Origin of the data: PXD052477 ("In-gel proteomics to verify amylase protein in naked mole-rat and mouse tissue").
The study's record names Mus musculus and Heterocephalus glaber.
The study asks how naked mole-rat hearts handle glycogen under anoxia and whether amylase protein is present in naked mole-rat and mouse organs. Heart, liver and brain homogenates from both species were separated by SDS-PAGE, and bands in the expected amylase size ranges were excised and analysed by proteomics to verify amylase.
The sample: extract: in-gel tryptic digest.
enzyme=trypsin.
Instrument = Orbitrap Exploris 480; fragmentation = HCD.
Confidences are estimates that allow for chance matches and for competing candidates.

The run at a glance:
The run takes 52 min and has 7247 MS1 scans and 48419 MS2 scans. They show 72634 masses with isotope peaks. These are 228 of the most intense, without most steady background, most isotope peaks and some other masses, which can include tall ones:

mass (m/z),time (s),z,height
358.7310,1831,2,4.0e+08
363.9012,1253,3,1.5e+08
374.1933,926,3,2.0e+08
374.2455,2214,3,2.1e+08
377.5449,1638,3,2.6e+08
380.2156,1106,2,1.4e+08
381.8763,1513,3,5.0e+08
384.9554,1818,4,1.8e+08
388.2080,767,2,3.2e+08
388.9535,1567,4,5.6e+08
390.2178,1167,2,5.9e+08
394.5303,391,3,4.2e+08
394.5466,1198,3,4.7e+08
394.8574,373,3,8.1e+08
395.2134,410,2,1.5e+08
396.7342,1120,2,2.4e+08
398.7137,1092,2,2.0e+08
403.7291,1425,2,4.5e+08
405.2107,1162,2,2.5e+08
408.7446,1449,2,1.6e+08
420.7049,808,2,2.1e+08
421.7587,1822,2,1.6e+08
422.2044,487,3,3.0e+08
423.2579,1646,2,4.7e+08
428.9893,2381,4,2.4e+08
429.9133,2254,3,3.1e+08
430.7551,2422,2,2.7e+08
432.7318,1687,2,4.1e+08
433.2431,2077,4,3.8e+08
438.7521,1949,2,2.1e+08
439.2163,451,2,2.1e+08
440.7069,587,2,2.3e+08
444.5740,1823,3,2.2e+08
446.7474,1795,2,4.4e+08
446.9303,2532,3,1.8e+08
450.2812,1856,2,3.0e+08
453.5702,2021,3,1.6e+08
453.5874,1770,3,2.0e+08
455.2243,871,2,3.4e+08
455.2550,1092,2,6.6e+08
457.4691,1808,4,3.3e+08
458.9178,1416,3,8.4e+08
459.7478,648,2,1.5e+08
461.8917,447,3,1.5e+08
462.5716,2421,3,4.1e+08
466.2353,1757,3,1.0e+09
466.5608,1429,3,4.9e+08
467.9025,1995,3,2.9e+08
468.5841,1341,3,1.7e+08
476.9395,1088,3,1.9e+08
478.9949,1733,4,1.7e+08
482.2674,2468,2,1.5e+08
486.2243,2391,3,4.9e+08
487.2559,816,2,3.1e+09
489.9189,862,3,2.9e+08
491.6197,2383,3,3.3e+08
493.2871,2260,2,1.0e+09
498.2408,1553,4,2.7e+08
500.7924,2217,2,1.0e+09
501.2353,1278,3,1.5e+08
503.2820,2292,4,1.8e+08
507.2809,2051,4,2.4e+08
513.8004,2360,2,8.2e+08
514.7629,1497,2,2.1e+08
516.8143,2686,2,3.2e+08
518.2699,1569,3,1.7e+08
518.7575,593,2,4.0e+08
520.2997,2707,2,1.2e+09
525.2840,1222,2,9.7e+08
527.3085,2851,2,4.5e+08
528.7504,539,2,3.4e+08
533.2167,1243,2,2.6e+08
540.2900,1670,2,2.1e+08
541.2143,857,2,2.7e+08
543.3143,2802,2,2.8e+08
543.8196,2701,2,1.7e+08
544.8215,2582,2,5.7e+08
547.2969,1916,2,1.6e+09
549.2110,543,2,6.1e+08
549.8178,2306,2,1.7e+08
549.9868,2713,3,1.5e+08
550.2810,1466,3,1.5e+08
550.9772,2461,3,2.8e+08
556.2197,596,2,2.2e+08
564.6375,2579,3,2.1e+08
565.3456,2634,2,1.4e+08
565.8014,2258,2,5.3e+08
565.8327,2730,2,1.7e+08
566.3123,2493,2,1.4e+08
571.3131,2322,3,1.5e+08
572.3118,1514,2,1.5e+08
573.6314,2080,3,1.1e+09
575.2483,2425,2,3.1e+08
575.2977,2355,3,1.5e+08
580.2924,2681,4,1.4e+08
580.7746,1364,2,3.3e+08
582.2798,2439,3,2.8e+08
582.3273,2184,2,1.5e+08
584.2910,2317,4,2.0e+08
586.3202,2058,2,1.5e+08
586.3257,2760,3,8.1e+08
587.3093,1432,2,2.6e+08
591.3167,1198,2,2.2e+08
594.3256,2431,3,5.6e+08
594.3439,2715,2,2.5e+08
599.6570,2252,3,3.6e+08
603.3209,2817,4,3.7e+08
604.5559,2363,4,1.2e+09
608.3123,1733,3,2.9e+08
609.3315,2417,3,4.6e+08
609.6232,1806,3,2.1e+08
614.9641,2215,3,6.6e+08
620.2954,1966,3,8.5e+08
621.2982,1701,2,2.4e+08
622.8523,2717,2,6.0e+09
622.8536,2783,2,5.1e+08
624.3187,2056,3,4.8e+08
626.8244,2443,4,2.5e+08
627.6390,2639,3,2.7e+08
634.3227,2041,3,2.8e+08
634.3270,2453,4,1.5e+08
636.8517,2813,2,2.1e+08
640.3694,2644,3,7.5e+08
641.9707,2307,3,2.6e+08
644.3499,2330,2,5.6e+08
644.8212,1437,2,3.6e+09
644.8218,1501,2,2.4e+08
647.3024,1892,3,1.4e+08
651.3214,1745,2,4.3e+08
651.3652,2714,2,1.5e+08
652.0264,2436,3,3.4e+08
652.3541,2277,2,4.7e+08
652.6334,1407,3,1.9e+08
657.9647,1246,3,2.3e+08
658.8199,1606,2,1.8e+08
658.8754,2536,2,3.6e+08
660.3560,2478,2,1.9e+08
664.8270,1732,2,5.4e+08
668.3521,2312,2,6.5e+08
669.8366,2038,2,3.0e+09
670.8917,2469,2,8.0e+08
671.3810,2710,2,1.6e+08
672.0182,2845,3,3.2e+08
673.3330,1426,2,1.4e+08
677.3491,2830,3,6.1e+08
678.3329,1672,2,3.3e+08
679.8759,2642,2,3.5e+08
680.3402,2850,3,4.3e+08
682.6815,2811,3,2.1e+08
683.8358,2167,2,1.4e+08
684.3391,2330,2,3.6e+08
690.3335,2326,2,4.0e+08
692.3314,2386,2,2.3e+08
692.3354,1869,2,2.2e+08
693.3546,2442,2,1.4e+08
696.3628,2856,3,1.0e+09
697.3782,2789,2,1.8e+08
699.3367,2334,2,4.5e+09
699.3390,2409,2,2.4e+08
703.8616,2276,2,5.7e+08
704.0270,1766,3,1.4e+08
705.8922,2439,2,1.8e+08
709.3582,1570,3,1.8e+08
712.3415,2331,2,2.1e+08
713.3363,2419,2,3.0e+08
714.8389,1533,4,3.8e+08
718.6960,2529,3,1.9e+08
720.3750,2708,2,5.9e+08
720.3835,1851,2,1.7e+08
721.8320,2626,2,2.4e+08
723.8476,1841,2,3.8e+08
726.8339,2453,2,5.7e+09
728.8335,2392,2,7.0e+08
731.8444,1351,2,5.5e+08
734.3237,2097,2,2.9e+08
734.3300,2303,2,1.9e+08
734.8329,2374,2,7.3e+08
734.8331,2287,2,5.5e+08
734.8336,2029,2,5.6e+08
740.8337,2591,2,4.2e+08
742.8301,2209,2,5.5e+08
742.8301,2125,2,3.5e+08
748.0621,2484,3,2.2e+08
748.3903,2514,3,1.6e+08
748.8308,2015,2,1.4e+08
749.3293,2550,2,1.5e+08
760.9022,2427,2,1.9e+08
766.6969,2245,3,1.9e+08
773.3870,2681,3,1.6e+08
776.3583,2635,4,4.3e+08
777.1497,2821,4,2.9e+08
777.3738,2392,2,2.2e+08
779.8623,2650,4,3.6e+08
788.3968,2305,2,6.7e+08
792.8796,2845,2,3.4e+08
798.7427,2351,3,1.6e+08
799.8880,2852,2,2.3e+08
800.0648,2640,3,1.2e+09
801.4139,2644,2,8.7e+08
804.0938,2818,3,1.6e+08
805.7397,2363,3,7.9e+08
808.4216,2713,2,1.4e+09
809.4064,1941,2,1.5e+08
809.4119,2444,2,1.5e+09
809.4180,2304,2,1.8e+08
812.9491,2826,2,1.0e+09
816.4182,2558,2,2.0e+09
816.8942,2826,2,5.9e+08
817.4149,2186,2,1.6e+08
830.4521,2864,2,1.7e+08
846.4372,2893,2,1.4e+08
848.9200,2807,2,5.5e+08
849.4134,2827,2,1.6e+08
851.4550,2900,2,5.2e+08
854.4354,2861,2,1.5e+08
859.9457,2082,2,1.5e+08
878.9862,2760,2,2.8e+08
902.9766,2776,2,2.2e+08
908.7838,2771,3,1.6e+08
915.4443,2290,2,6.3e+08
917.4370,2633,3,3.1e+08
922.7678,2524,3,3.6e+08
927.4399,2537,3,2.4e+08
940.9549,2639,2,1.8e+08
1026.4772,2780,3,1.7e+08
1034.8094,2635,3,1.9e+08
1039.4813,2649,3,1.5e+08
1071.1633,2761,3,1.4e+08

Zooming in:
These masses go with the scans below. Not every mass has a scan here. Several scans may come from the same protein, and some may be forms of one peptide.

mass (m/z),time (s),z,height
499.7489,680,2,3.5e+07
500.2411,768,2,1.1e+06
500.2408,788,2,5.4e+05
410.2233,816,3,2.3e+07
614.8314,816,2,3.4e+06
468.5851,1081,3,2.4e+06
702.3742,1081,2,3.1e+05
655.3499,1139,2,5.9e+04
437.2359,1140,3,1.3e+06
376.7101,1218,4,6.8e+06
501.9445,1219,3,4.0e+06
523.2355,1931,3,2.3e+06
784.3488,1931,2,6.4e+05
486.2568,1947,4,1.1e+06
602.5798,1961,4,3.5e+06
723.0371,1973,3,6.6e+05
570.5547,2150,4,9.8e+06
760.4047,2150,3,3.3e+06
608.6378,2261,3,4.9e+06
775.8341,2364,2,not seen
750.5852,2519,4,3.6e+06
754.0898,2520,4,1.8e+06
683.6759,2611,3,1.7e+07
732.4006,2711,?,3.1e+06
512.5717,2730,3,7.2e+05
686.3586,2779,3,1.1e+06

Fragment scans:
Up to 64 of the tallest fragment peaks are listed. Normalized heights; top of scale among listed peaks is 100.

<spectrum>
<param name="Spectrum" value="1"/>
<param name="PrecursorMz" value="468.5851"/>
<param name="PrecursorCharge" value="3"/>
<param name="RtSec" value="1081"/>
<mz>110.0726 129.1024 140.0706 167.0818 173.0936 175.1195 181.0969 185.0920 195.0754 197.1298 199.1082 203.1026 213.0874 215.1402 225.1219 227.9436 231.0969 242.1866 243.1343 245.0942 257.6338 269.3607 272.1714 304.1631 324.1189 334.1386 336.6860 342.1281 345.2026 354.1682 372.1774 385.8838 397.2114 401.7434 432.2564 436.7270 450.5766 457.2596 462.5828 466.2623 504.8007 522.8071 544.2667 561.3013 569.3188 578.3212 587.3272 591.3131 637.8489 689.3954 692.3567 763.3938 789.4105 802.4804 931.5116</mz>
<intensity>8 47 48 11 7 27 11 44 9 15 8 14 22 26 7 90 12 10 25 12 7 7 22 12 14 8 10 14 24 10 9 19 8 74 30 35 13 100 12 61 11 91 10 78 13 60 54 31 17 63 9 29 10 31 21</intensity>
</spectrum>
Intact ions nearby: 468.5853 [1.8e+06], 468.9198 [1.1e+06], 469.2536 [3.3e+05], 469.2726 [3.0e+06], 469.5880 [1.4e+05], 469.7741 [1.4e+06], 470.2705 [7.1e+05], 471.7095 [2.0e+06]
Peaks accounted for:
ion	m/z
y1	175.1195
y2	304.1631
y3	432.2564
y4	561.3013
y5	689.3954
y5++	345.2026
y6	802.4804
y6++	401.7434
y7	931.5116
y7++	466.2623
y8++	522.8071
y9++	587.3272
y10++	637.8489
b2	231.0969
y4-NH3	544.2667
y5-NH3++	336.6860
y7-H2O++	457.2596
y9-H2O++	578.3212
b2-H2O	213.0874
b3-H2O	342.1281
a2	203.1026
precursor-H2O+++	462.5828
int(EL-CO)	215.1402
int(EL-H2O)	225.1219
int(LK)	242.1866
int(EL)	243.1343
int(ELE-H2O)	354.1682
int(ELE)	372.1774
Peptide candidates:
  ETELELKEKER (high)

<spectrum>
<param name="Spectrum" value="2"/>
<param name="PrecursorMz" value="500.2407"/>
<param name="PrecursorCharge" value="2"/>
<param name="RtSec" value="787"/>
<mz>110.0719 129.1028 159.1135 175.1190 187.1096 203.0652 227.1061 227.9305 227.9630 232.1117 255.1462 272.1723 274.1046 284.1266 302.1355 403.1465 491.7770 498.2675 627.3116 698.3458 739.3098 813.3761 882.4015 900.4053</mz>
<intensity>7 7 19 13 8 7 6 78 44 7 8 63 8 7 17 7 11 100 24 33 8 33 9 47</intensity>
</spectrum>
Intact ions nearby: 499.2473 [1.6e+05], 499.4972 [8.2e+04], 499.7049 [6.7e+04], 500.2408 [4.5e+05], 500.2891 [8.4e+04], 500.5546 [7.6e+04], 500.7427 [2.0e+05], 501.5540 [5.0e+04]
Peaks accounted for:
ion	m/z
y1	175.1190
y2	272.1723
y4	498.2675
y5	627.3116
y6	698.3458
y7	813.3761
y8	900.4053
b2	187.1096
b3	302.1355
y2-NH3	255.1462
y8-H2O	882.4015
b3-H2O	284.1266
a2	159.1135
int(SN[Deamidated])	203.0652
int(SN[Deamidated]A)	274.1046
int(SN[Deamidated]AE)	403.1465
Peptide candidates:
  VSN[Deamidated]AEPEPR (high)

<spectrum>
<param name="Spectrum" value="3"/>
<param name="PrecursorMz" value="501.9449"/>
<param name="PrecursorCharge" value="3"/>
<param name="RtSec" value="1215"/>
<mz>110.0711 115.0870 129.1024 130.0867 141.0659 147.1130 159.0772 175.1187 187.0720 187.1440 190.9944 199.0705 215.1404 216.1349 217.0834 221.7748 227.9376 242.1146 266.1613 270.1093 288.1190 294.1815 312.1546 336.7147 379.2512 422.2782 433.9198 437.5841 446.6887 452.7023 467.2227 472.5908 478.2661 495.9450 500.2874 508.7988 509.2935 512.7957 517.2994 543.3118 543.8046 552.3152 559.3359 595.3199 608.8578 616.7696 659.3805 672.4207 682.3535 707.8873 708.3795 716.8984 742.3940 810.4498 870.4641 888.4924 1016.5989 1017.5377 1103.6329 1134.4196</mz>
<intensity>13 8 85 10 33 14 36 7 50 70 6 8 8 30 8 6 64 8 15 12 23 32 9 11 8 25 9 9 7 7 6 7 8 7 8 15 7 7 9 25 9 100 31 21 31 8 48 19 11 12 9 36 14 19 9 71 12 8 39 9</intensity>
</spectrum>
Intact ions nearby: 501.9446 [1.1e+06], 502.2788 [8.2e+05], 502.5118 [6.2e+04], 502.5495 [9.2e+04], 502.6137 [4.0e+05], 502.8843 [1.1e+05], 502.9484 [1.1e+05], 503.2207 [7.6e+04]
Peaks accounted for:
ion	m/z
y1	147.1130
y2	294.1815
y3	422.2782
y4	559.3359
y5	672.4207
y5++	336.7147
y7	888.4924
y8	1016.5989
y8++	508.7988
y9	1103.6329
y9++	552.3152
y10++	608.8578
y11++	659.3805
y12++	716.8984
y12+++	478.2661
b2	187.0720
b3	288.1190
y1-H2O	129.1024
y1-NH3	130.0867
y8-NH3++	500.2874
y9-H2O++	543.3118
y9-NH3++	543.8046
y12-H2O++	707.8873
y12-NH3++	708.3795
b3-H2O	270.1093
a2	159.0772
precursor-H2O+++	495.9450
int(TI-CO)	187.1440
int(DT-H2O)	199.0705
int(TI)	215.1404
int(SK)	216.1349
int(DT)	217.0834
int(HK)	266.1613
int(SELH)	467.2227
imm. H	110.0711
Peptide candidates:
  ADTISKSELHKFK (high)

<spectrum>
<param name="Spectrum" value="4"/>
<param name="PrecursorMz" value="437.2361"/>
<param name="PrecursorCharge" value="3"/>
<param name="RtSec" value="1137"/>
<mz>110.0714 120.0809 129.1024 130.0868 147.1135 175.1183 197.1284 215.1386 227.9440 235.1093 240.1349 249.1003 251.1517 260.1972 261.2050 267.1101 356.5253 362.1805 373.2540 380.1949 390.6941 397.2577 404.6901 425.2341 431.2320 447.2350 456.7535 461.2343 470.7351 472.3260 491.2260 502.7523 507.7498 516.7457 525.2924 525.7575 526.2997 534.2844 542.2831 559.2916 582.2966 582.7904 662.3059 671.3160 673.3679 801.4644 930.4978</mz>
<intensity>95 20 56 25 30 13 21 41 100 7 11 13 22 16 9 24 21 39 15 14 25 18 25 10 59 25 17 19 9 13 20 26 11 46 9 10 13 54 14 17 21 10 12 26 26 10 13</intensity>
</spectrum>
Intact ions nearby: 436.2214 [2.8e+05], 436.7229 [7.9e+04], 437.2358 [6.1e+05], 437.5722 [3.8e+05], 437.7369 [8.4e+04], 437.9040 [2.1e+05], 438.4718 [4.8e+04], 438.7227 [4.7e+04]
Peaks accounted for:
ion	m/z
y1	147.1135
y2	260.1972
y3	397.2577
y4	526.2997
y5	673.3679
y6	801.4644
y7	930.4978
y8++	534.2844
y8+++	356.5253
b3	380.1949
b8++	525.7575
b9++	582.2966
y1-H2O	129.1024
y1-NH3	130.0868
y7-H2O++	456.7535
b3-H2O	362.1805
b4-H2O	491.2260
b8-H2O++	516.7457
a2	215.1386
precursor-H2O+++	431.2320
int(HE-H2O)	249.1003
int(LH)	251.1517
int(HE)	267.1101
imm. H	110.0714
imm. F	120.0809
Peptide candidates:
  ELHEKFEHLK (high)

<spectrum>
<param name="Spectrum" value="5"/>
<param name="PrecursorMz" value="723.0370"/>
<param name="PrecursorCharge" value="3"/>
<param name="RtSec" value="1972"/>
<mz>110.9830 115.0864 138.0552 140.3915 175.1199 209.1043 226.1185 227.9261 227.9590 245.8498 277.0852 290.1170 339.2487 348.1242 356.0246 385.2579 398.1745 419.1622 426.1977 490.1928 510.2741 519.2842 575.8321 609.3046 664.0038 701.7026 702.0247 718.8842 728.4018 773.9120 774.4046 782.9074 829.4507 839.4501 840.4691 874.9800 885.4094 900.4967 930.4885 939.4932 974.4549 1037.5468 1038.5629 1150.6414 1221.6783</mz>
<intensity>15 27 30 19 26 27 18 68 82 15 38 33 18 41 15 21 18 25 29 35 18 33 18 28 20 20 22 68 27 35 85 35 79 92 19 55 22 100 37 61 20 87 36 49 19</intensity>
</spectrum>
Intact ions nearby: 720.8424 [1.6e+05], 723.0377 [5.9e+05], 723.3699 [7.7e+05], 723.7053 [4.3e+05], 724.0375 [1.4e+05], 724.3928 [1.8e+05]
Peaks accounted for:
ion	m/z
y1	175.1199
y3	385.2579
y6	728.4018
y7	829.4507
y8	900.4967
y9	1037.5468
y9++	519.2842
y10	1150.6414
y11	1221.6783
y13++	718.8842
y14++	782.9074
y15++	839.4501
y16++	874.9800
y17++	939.4932
b3	290.1170
b4	419.1622
b5	490.1928
y9-H2O++	510.2741
y14-H2O++	773.9120
y14-NH3++	774.4046
y17-H2O++	930.4885
b3-CH4SO	226.1185
b5-CH4SO	426.1977
a2	115.0864
precursor-CH4SO+++	701.7026
int(HA)	209.1043
int(M[Oxidation]E)	277.0852
int(AM[Oxidation]E)	348.1242
Peptide candidates:
  AAM[Oxidation]EALQSQALHATSQQPLR (high)

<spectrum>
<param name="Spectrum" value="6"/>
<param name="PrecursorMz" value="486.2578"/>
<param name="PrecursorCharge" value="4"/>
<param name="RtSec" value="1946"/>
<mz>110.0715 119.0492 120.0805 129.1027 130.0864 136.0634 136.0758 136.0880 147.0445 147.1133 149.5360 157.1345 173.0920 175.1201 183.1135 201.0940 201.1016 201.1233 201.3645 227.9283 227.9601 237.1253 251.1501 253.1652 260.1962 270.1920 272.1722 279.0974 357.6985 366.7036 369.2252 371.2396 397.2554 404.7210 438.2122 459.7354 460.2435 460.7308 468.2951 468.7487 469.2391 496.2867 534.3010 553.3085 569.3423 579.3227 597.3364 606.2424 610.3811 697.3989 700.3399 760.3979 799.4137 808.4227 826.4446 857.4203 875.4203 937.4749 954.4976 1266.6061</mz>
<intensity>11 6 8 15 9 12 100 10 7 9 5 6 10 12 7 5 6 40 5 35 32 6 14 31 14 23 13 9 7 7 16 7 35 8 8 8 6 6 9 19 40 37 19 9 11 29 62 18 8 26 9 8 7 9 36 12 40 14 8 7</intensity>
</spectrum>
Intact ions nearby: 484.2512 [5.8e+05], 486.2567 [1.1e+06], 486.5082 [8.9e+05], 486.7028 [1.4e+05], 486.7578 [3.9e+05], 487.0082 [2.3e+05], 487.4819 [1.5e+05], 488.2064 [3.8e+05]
Peaks accounted for:
ion	m/z
y1	147.1133
y2	260.1962
y3	397.2554
y6	697.3989
y7	826.4446
y8	954.4976
y9++	534.3010
b2	270.1920
b4	496.2867
b5	597.3364
b6	760.3979
b7	875.4203
b7++	438.2122
y1-H2O	129.1027
y1-NH3	130.0864
y7-H2O	808.4227
y7-H2O++	404.7210
y8-NH3	937.4749
y8-H2O++	468.7487
y8-NH3++	469.2391
b2-NH3	253.1652
b3-H2O++	175.1201
b5-H2O	579.3227
b7-H2O	857.4203
a4	468.2951
a5	569.3423
int(HL)	251.1501
int(YD)	279.0974
int(PQ[Deamidated]TYD)	606.2424
imm. H	110.0715
imm. Y	136.0758
Peptide candidates:
  LRPQ[Deamidated]TYDLQESNVHLK (high)

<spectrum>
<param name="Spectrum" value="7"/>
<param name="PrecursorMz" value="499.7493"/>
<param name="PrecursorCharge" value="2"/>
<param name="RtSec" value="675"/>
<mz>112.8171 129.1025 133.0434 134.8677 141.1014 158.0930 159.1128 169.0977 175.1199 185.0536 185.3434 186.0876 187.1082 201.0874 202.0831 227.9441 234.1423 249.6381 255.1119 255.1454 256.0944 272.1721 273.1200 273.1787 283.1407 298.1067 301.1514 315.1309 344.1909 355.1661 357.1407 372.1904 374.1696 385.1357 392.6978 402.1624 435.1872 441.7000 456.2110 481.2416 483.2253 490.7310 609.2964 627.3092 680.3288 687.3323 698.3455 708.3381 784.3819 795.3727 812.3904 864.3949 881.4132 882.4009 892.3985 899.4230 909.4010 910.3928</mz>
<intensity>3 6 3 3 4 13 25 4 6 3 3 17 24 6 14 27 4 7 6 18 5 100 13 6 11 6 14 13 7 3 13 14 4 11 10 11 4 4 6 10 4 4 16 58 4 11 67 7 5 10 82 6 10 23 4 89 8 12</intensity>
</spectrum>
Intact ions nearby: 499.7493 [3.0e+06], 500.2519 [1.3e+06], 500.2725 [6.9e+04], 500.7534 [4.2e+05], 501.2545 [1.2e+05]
Relative to scan 2, the neutral mass is about 0.98 Da lighter. Recurring here: that scan's b2, y1, y2, y5 and y6. Moved by the same mass: that scan's b3 to 301.1514, y7 to 812.3904, y8 to 899.4230.
Peaks accounted for:
ion	m/z
y1	175.1199
y2	272.1721
y4++	249.6381
y5	627.3092
y6	698.3455
y7	812.3904
y8	899.4230
b2	187.1082
b3	301.1514
b4	372.1904
y1-NH3	158.0930
y2-NH3	255.1454
y4-NH3	481.2416
y5-H2O	609.2964
y7-NH3	795.3727
y8-H2O	881.4132
y8-NH3	882.4009
y8-NH3++	441.7000
b2-H2O	169.0977
b3-H2O	283.1407
b4-NH3	355.1661
b5-H2O	483.2253
a2	159.1128
a4	344.1909
int(NA)	186.0876
int(AE)	201.0874
int(SN)	202.0831
int(SNA)	273.1200
int(NAE)	315.1309
int(SNAE)	402.1624
Peptide candidates:
  VSNAEPEPR (high)

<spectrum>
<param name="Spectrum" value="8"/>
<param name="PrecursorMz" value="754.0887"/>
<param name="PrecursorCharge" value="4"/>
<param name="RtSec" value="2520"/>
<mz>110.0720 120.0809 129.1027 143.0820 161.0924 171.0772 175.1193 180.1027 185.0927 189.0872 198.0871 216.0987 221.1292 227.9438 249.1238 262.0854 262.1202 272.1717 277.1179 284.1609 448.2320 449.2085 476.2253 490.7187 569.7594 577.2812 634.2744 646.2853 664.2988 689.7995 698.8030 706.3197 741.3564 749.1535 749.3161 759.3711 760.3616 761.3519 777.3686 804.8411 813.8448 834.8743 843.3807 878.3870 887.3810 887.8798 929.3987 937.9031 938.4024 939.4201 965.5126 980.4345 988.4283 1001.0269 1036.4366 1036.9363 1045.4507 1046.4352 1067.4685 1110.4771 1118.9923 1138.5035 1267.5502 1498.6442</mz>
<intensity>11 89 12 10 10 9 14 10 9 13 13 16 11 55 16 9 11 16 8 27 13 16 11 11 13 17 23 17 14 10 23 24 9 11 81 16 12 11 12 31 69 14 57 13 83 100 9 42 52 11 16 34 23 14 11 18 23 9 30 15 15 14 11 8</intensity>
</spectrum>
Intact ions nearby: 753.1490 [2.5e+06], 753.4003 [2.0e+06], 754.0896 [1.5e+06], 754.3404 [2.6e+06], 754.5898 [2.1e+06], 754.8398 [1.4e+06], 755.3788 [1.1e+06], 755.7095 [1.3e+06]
Peaks accounted for:
ion	m/z
y1	175.1193
y3	448.2320
y4	577.2812
y5	706.3197
y6	843.3807
y7	980.4345
y7++	490.7187
y8	1067.4685
y9	1138.5035
y9++	569.7594
y10	1267.5502
y10++	634.2744
y11++	698.8030
y12++	749.3161
y13++	813.8448
y14++	887.3810
y15++	937.9031
y16++	988.4283
y17++	1045.4507
y18++	1118.9923
b2	189.0872
b4	449.2085
b6	664.2988
b7	777.3686
y11-H2O++	689.7995
y13-H2O++	804.8411
y14-H2O++	878.3870
y15-NH3++	929.3987
y17-H2O++	1036.4366
y17-NH3++	1036.9363
y18-NH3++	1110.4771
b2-H2O	171.0772
b3-H2O	284.1609
b6-H2O	646.2853
b7-H2O	759.3711
b7-NH3	760.3616
a2	161.0924
int(NT-H2O)	198.0871
int(NT)	216.0987
int(TF-CO)	221.1292
int(TF)	249.1238
int(M[Oxidation]N)	262.0854
int(FN)	262.1202
int(FE)	277.1179
imm. H	110.0720
imm. F	120.0809
y14++ isotope	887.8798
y15++ isotope	938.4024
Peptide candidates:
  STLM[Oxidation]NTLFNTTFETEEASHHEEC[Propionamide]VR (medium)

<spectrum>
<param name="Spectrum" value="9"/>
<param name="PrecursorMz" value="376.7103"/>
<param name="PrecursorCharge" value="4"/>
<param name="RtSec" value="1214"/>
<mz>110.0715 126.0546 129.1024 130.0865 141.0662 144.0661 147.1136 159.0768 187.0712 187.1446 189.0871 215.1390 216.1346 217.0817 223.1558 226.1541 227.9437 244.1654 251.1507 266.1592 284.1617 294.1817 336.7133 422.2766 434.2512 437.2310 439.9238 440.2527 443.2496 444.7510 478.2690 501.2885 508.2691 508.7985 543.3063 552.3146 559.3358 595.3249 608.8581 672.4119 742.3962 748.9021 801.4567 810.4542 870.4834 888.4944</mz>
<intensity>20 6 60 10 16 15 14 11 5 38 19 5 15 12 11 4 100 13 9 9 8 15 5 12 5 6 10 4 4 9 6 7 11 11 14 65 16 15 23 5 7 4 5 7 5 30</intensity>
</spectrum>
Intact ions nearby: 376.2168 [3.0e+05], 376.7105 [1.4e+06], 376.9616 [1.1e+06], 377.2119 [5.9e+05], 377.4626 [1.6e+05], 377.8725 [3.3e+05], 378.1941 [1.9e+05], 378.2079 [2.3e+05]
Same neutral mass as scan 3, in a different charge state and at about the same time. The peaks in common include scan 3's y3, y4, y5++, y7, y8++, y9++, y10++ and y12+++.
Peaks accounted for:
ion	m/z
y1	147.1136
y2	294.1817
y3	422.2766
y4	559.3358
y5++	336.7133
y6	801.4567
y7	888.4944
y7++	444.7510
y8++	508.7985
y9++	552.3146
y10++	608.8581
y11+++	439.9238
y12+++	478.2690
b2	187.0712
y1-H2O	129.1024
y1-NH3	130.0865
y7-H2O	870.4834
y9-H2O++	543.3063
a2	159.0768
int(TI-CO)	187.1446
int(DT-CO)	189.0871
int(TI)	215.1390
int(SK)	216.1346
int(DT)	217.0817
int(LH-CO)	223.1558
int(LH)	251.1507
int(HK)	266.1592
imm. H	110.0715
Peptide candidates:
  ADTISKSELHKFK (high)

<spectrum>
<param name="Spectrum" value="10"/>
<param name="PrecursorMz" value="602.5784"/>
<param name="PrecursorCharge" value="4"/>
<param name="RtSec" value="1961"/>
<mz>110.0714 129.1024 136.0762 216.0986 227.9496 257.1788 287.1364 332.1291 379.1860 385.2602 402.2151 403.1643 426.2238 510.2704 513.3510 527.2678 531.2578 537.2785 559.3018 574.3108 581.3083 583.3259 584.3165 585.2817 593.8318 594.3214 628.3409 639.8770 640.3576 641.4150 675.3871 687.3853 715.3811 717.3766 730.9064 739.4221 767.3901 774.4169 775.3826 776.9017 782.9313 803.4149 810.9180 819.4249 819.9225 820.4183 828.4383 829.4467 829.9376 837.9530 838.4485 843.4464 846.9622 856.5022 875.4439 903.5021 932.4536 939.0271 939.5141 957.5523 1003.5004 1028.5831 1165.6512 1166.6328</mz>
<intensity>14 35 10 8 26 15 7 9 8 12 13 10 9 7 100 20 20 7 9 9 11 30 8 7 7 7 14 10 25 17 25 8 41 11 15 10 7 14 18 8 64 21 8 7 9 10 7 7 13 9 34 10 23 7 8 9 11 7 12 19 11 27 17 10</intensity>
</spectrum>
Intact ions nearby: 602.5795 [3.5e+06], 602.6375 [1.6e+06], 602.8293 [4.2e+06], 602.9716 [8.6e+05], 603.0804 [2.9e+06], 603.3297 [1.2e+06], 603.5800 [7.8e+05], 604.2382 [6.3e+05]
Peaks accounted for:
ion	m/z
y4	513.3510
y4++	257.1788
y5	641.4150
y7	856.5022
y8	957.5523
y9	1028.5831
y10	1165.6512
y10++	583.3259
y11++	639.8770
y12++	675.3871
y13++	739.4221
y14++	782.9313
y15++	846.9622
y16++	903.5021
y17++	939.0271
b4	402.2151
b5	531.2578
b7	715.3811
b8	843.4464
b16++	819.9225
y1-H2O	129.1024
y10-H2O++	574.3108
y13-NH3++	730.9064
y14-NH3++	774.4169
y15-H2O++	837.9530
y15-NH3++	838.4485
b6-NH3	585.2817
b14-NH3++	717.3766
b15-H2O++	767.3901
b16-H2O++	810.9180
b17-NH3++	875.4439
a7	687.3853
int(QS)	216.0986
int(SQA)	287.1364
int(AME)	332.1291
int(AAME)	403.1643
imm. H	110.0714
b16++ isotope	820.4183
Peptide candidates:
  KAAMEALQSQALHATSQQPLRK (high)
Further peaks fit a co-eluting peptide: RAALSEM[Oxidation]VEYITHNR (3+, m/z 602.64): y3 426.2238, y4 527.2678, b6 628.3409, y5 640.3576, b7 775.3826, y6 803.4149, y7 932.4536

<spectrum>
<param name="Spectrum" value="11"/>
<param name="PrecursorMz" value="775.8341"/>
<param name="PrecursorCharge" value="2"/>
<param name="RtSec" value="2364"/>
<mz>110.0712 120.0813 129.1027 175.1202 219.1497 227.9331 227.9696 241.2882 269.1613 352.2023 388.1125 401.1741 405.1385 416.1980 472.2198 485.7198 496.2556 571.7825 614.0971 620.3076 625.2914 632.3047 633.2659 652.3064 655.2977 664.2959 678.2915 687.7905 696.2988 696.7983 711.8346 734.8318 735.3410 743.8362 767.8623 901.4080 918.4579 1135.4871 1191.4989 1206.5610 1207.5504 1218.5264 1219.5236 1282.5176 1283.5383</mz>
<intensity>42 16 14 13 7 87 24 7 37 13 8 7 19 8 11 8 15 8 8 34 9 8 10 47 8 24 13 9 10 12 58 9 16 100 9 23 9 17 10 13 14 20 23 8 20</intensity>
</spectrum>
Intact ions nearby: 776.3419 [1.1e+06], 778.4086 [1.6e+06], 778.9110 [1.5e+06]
Peaks accounted for:
ion	m/z
y2	269.1613
y3	416.1980
y10	1283.5383
b4	496.2556
b5	625.2914
b7	901.4080
b9	1135.4871
b10	1282.5176
y3-CH4SO	352.2023
y10-H2O++	633.2659
b8-H2O++	485.7198
precursor-CH4SO++	743.8362
imm. H	110.0712
imm. F	120.0813
Peptide candidates:
  [Gln->pyro-Glu]-QRIDEFESM[Oxidation]M[Oxidation]HL (high)

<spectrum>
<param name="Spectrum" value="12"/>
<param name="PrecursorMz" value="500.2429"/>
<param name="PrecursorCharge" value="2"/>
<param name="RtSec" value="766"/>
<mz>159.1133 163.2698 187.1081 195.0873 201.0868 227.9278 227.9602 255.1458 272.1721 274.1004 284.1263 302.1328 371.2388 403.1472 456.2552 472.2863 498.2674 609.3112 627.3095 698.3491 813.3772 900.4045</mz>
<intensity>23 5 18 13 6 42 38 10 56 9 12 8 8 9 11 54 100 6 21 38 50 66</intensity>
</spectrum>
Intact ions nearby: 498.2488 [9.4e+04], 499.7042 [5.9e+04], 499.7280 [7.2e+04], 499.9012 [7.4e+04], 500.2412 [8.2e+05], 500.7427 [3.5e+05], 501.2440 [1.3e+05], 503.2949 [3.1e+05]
The same precursor as scan 2 and at about the same time. The peaks in common include that scan's b2, b3, y2, y4, y5, y6, y7 and y8.
Peaks accounted for:
ion	m/z
y2	272.1721
y4	498.2674
y5	627.3095
y6	698.3491
y7	813.3772
y8	900.4045
b2	187.1081
b3	302.1328
y2-NH3	255.1458
b3-H2O	284.1263
a2	159.1133
int(AE)	201.0868
int(SN[Deamidated]AE)	403.1472
Peptide candidates:
  VSN[Deamidated]AEPEPR (high)

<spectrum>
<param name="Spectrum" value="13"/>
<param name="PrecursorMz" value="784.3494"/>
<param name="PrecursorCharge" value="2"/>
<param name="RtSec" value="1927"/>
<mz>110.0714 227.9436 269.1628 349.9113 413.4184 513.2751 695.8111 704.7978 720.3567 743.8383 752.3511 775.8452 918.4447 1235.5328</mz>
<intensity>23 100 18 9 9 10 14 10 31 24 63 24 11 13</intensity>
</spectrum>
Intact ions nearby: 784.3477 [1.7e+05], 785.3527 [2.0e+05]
Against scan 11, the neutral mass is about 17.03 Da heavier. The peaks in common include that scan's y2. Shifted by that mass: scan 11's b4 to 513.2751, b7 to 918.4447.
Peaks accounted for:
ion	m/z
y2	269.1628
b4	513.2751
b7	918.4447
b10-CH4SO	1235.5328
precursor-CH4SO++	752.3511
precursor-NH3++	775.8452
imm. H	110.0714
Peptide candidates:
  QRIDEFESM[Oxidation]M[Oxidation]HL (fairly high)

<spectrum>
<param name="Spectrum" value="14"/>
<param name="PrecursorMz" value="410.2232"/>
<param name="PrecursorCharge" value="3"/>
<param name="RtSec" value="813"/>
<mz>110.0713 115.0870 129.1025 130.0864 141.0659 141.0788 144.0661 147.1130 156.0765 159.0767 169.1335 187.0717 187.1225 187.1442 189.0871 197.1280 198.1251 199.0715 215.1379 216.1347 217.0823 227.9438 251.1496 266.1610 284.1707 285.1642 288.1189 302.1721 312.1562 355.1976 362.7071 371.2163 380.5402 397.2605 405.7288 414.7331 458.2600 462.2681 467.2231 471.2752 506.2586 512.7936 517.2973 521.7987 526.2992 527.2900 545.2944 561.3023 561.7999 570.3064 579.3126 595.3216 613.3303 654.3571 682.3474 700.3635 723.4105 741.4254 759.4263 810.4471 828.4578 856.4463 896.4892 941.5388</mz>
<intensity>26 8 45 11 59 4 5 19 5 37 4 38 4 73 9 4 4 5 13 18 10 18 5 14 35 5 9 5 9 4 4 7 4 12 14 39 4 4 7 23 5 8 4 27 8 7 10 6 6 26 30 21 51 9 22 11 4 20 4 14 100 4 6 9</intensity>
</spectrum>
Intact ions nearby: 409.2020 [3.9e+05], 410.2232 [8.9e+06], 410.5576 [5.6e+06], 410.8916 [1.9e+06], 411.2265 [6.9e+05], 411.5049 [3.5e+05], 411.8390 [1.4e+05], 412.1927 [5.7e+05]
Relative to scan 9, this peptide measures about 275.16 Da lighter. Recurring here: that scan's b2 and y1. Shifted by that mass, divided by the ion's charge: scan 9's y4 to 284.1707 (y2 here), y6 to 526.2992 (y4 here), y7 to 613.3303 (y5 here), y8++ to 371.2163 (y6++ here), y9++ to 414.7331 (y7++ here).
Peaks accounted for:
ion	m/z
y1	147.1130
y2	284.1707
y3	397.2605
y4	526.2992
y5	613.3303
y6	741.4254
y6++	371.2163
y7	828.4578
y7++	414.7331
y8	941.5388
y8++	471.2752
y9++	521.7987
y10++	579.3126
b2	187.0717
b3	288.1189
y1-H2O	129.1025
y1-NH3	130.0864
y2-H2O	266.1610
y5-H2O	595.3216
y6-H2O	723.4105
y6-NH3++	362.7071
y7-H2O	810.4471
y7-H2O++	405.7288
y8-H2O++	462.2681
y9-H2O++	512.7936
y10-H2O++	570.3064
a2	159.0767
int(TI-CO)	187.1442
int(DT-CO)	189.0871
int(TI-H2O)	197.1280
int(SK-H2O)	198.1251
int(DT-H2O)	199.0715
int(TI)	215.1379
int(SK)	216.1347
int(DT)	217.0823
int(LH)	251.1496
int(TIS)	302.1721
int(KSEL)	458.2600
int(SELH)	467.2231
imm. H	110.0713
Peptide candidates:
  ADTISKSELHK (high)

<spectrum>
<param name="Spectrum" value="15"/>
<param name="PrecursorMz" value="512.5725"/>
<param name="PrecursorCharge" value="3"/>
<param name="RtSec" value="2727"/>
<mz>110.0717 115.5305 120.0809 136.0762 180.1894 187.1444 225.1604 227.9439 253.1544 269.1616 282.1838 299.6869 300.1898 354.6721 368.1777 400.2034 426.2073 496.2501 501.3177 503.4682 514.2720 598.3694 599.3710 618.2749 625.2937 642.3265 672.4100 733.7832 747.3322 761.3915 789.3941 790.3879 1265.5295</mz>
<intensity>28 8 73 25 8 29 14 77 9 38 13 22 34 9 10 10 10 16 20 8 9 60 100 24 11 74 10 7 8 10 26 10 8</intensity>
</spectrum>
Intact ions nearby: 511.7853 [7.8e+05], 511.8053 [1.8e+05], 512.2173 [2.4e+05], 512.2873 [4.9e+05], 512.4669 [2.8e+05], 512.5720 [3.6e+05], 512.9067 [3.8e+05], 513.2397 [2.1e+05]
Peaks accounted for:
ion	m/z
y2	269.1616
y3	400.2034
y5	618.2749
b5	642.3265
b6	789.3941
b4-NH3	496.2501
b5-NH3	625.2937
imm. H	110.0717
imm. F	120.0809
Peptide candidates:
  QRIDEFESMMHL (fairly high)

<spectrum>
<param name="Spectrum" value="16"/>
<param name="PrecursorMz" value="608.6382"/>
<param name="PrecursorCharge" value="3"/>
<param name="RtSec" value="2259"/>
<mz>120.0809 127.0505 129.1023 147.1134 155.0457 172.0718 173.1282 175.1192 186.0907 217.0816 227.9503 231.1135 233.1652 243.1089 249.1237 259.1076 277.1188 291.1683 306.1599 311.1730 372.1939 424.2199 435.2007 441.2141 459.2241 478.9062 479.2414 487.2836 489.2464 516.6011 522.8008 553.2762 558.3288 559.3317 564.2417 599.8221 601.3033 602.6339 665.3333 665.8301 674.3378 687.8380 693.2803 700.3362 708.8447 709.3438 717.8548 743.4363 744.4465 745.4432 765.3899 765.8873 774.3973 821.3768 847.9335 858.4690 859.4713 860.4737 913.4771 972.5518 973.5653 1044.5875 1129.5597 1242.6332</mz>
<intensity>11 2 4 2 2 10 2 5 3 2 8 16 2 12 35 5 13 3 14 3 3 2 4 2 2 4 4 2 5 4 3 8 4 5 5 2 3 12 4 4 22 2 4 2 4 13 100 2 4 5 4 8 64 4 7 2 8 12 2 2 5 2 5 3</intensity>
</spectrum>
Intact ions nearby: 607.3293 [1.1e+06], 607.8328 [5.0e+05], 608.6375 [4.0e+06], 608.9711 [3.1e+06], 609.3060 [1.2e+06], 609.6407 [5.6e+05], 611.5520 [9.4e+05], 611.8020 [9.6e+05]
Peaks accounted for:
ion	m/z
y1	175.1192
y2	306.1599
y3	435.2007
y4	564.2417
y6	821.3768
y7++	489.2464
y8++	553.2762
y10++	674.3378
y11++	717.8548
y11+++	478.9062
y12++	774.3973
y12+++	516.6011
y13++	847.9335
b2	277.1188
y9-NH3++	601.3033
y10-H2O++	665.3333
y10-NH3++	665.8301
y11-H2O++	708.8447
y11-NH3++	709.3438
y12-H2O++	765.3899
y12-NH3++	765.8873
b2-H2O	259.1076
b3-H2O	372.1939
b4-H2O	459.2241
a2	249.1237
precursor-H2O+++	602.6339
int(SE)	217.0816
imm. F	120.0809
y11+++ isotope	479.2414
Peptide candidates:
  EFLSELQRKEEEMR (high)

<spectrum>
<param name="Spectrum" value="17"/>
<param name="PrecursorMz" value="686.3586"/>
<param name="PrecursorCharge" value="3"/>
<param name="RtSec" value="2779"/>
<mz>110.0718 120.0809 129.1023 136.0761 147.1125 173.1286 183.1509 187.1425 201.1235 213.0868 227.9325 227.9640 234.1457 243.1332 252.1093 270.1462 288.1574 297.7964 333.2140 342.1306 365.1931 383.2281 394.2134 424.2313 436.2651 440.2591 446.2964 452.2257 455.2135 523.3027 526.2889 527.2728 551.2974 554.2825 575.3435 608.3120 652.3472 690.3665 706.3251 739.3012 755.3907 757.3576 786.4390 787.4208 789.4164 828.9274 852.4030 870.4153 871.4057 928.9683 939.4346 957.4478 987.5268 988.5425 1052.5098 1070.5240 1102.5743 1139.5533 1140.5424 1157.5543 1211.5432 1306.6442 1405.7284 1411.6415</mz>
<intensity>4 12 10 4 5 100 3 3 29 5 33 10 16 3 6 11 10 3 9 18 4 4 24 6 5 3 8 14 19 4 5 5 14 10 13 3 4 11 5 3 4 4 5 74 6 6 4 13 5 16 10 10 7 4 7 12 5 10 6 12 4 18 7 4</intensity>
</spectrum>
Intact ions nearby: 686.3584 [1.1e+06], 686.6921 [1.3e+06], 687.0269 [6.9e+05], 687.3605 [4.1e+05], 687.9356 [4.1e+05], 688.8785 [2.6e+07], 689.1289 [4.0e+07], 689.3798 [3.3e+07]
Peaks accounted for:
ion	m/z
y1	147.1125
y2	234.1457
y3	333.2140
y4	446.2964
y5	575.3435
y6	690.3665
y7	787.4208
y7++	394.2134
y9	987.5268
y10	1102.5743
y12	1306.6442
y13	1405.7284
y16++	828.9274
y18++	928.9683
b2	201.1235
b3	288.1574
b7	652.3472
b11	1070.5240
b12	1157.5543
y1-H2O	129.1023
b3-H2O	270.1462
b4-H2O	383.2281
b5-H2O	440.2591
b11-H2O	1052.5098
b12-H2O	1139.5533
a2	173.1286
int(PD)	213.0868
int(Q[Deamidated]L)	243.1332
int(GGH)	252.1093
int(PDQ[Deamidated])	342.1306
int(LGGH)	365.1931
int(LPDQ[Deamidated])	455.2135
int(PDQ[Deamidated]LV)	554.2825
imm. H	110.0718
imm. F	120.0809
Peptide candidates:
  SLSLGGHVGFDSLPDQ[Deamidated]LVSK (high)

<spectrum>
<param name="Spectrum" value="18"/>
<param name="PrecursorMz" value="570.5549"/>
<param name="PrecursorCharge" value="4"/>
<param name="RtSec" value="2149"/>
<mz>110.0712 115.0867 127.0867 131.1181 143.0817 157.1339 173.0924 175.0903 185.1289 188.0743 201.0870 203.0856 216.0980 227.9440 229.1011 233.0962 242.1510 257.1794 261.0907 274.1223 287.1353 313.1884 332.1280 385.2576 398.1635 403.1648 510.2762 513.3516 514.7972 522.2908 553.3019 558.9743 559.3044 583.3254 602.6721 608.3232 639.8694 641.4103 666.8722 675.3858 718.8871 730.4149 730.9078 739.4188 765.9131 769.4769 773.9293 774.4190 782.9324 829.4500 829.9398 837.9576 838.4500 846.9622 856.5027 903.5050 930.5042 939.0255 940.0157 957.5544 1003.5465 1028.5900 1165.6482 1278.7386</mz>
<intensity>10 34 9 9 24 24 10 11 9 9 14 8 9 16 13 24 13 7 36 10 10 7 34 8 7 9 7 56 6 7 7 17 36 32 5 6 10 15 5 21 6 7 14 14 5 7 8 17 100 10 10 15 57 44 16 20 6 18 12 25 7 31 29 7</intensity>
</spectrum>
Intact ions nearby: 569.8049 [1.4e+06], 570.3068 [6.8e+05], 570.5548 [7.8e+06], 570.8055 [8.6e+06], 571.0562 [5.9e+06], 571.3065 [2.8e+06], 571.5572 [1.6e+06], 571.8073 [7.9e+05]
Against scan 10, the neutral mass is about 128.09 Da lighter. The peaks in common include that scan's y10++, y11++, y12++, y13++, y14++, y15++, y16++ and y17++. Moved by the same mass: scan 10's b4 to 274.1223 (b3 here), b5 to 403.1648 (b4 here).
Peaks accounted for:
ion	m/z
y4	513.3516
y4++	257.1794
y5	641.4103
y6	769.4769
y7	856.5027
y8	957.5544
y9	1028.5900
y9++	514.7972
y10	1165.6482
y10++	583.3254
y11	1278.7386
y11++	639.8694
y12++	675.3858
y13++	739.4188
y14++	782.9324
y14+++	522.2908
y15++	846.9622
y16++	903.5050
y16+++	602.6721
y17++	939.0255
y18++	1003.5465
b2	143.0817
b3	274.1223
b4	403.1648
y12-NH3++	666.8722
y13-H2O++	730.4149
y13-NH3++	730.9078
y14-H2O++	773.9293
y14-NH3++	774.4190
y15-H2O++	837.9576
y15-NH3++	838.4500
y17-NH3++	930.5042
a2	115.0867
int(AL-CO)	157.1339
int(AT)	173.0924
int(AM-CO)	175.0903
int(AL)	185.1289
int(EA)	201.0870
int(AM)	203.0856
int(QS)	216.0980
int(ME-CO)	233.0962
int(LQ)	242.1510
int(ME)	261.0907
int(SQA)	287.1353
int(ALQ)	313.1884
int(AME)	332.1280
imm. H	110.0712
Peptide candidates:
  AAMEALQSQALHATSQQPLRK (high)

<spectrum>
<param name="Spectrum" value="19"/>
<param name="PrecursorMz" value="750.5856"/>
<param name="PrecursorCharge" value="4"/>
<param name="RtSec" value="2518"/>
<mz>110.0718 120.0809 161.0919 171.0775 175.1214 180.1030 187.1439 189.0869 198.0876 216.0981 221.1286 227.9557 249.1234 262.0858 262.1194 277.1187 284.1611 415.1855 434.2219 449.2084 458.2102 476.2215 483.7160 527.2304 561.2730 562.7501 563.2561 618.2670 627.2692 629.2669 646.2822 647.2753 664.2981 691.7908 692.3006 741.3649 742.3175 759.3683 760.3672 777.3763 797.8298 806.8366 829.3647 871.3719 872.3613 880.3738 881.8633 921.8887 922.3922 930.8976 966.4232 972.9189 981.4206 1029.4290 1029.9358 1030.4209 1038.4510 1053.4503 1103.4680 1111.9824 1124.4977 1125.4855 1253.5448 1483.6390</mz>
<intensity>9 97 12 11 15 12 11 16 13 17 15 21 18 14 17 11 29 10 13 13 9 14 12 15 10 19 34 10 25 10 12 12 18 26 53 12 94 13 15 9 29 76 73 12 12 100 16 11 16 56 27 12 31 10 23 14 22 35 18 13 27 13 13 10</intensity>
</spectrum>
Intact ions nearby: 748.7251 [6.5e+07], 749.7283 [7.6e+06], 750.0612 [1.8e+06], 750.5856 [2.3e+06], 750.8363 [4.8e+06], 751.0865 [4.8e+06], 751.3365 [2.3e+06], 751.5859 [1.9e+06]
Peaks accounted for:
ion	m/z
y1	175.1214
y3	434.2219
y5	692.3006
y6	829.3647
y6++	415.1855
y7	966.4232
y7++	483.7160
y8	1053.4503
y8++	527.2304
y9	1124.4977
y9++	562.7501
y10	1253.5448
y10++	627.2692
y11++	691.7908
y12	1483.6390
y12++	742.3175
y13++	806.8366
y14++	880.3738
y15++	930.8976
y16++	981.4206
y17++	1038.4510
y18++	1111.9824
b2	189.0869
b4	449.2084
b5	563.2561
b6	664.2981
b7	777.3763
y10-H2O++	618.2670
y13-H2O++	797.8298
y14-H2O++	871.3719
y15-H2O++	921.8887
y15-NH3++	922.3922
y16-NH3++	972.9189
y17-H2O++	1029.4290
y17-NH3++	1029.9358
y18-NH3++	1103.4680
b2-H2O	171.0775
b3-H2O	284.1611
b6-H2O	646.2822
b6-NH3	647.2753
b7-H2O	759.3683
b7-NH3	760.3672
a2	161.0919
int(NT-H2O)	198.0876
int(NT)	216.0981
int(TF-CO)	221.1286
int(TF)	249.1234
int(M[Oxidation]N)	262.0858
int(FN)	262.1194
int(FE)	277.1187
int(TLM[Oxidation]N)	476.2215
imm. H	110.0718
imm. F	120.0809
Peptide candidates:
  STLM[Oxidation]NTLFNTTFETEEASHHEEC[Carbamidomethyl]VR (high)

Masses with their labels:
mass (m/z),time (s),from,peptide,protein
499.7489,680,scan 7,VSNAEPEPR,Septin8
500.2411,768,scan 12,VSN[Deamidated]AEPEPR,Septin8
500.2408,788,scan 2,VSN[Deamidated]AEPEPR,Septin8
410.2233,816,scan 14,ADTISKSELHK,Septin8
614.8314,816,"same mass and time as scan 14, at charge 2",ADTISKSELHK,Septin8
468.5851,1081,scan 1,ETELELKEKER,Septin8
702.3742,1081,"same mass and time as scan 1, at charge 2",ETELELKEKER,Septin8
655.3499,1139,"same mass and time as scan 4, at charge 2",ELHEKFEHLK,Septin8
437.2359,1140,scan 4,ELHEKFEHLK,Septin8
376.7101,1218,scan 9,ADTISKSELHKFK,Septin8
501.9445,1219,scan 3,ADTISKSELHKFK,Septin8
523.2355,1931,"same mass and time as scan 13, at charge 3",QRIDEFESM[Oxidation]M[Oxidation]HL,Ermn
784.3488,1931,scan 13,QRIDEFESM[Oxidation]M[Oxidation]HL,Ermn
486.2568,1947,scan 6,LRPQ[Deamidated]TYDLQESNVHLK,Septin8
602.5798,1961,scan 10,KAAMEALQSQALHATSQQPLRK,Septin8
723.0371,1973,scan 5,AAM[Oxidation]EALQSQALHATSQQPLR,Septin8
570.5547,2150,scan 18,AAMEALQSQALHATSQQPLRK,Septin8
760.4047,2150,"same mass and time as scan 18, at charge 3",AAMEALQSQALHATSQQPLRK,Septin8
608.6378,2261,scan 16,EFLSELQRKEEEMR,Septin8
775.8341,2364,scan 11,[Gln->pyro-Glu]-QRIDEFESM[Oxidation]M[Oxidation]HL,Ermn
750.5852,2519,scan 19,STLM[Oxidation]NTLFNTTFETEEASHHEEC[Carbamidomethyl]VR,Septin8
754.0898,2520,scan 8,STLM[Oxidation]NTLFNTTFETEEASHHEEC[Propionamide]VR (uncertain),"Septin8, if the peptide is right"
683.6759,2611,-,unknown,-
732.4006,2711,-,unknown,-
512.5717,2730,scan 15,QRIDEFESMMHL,Ermn
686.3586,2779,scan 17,SLSLGGHVGFDSLPDQ[Deamidated]LVSK,Septin8

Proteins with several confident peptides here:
- Scans 1, 2, 3, 4, 5, 6, 7, 9, 10, 12, 14, 16, 17, 18 and 19: 12 peptides of Septin-8 (Septin8, Q8CHH9, Mus musculus). These scans cover residues 9-37, 58-98, 188-200, 332-345, 354-374 and 402-423 of its 429 residues. Scan 8 may belong here too.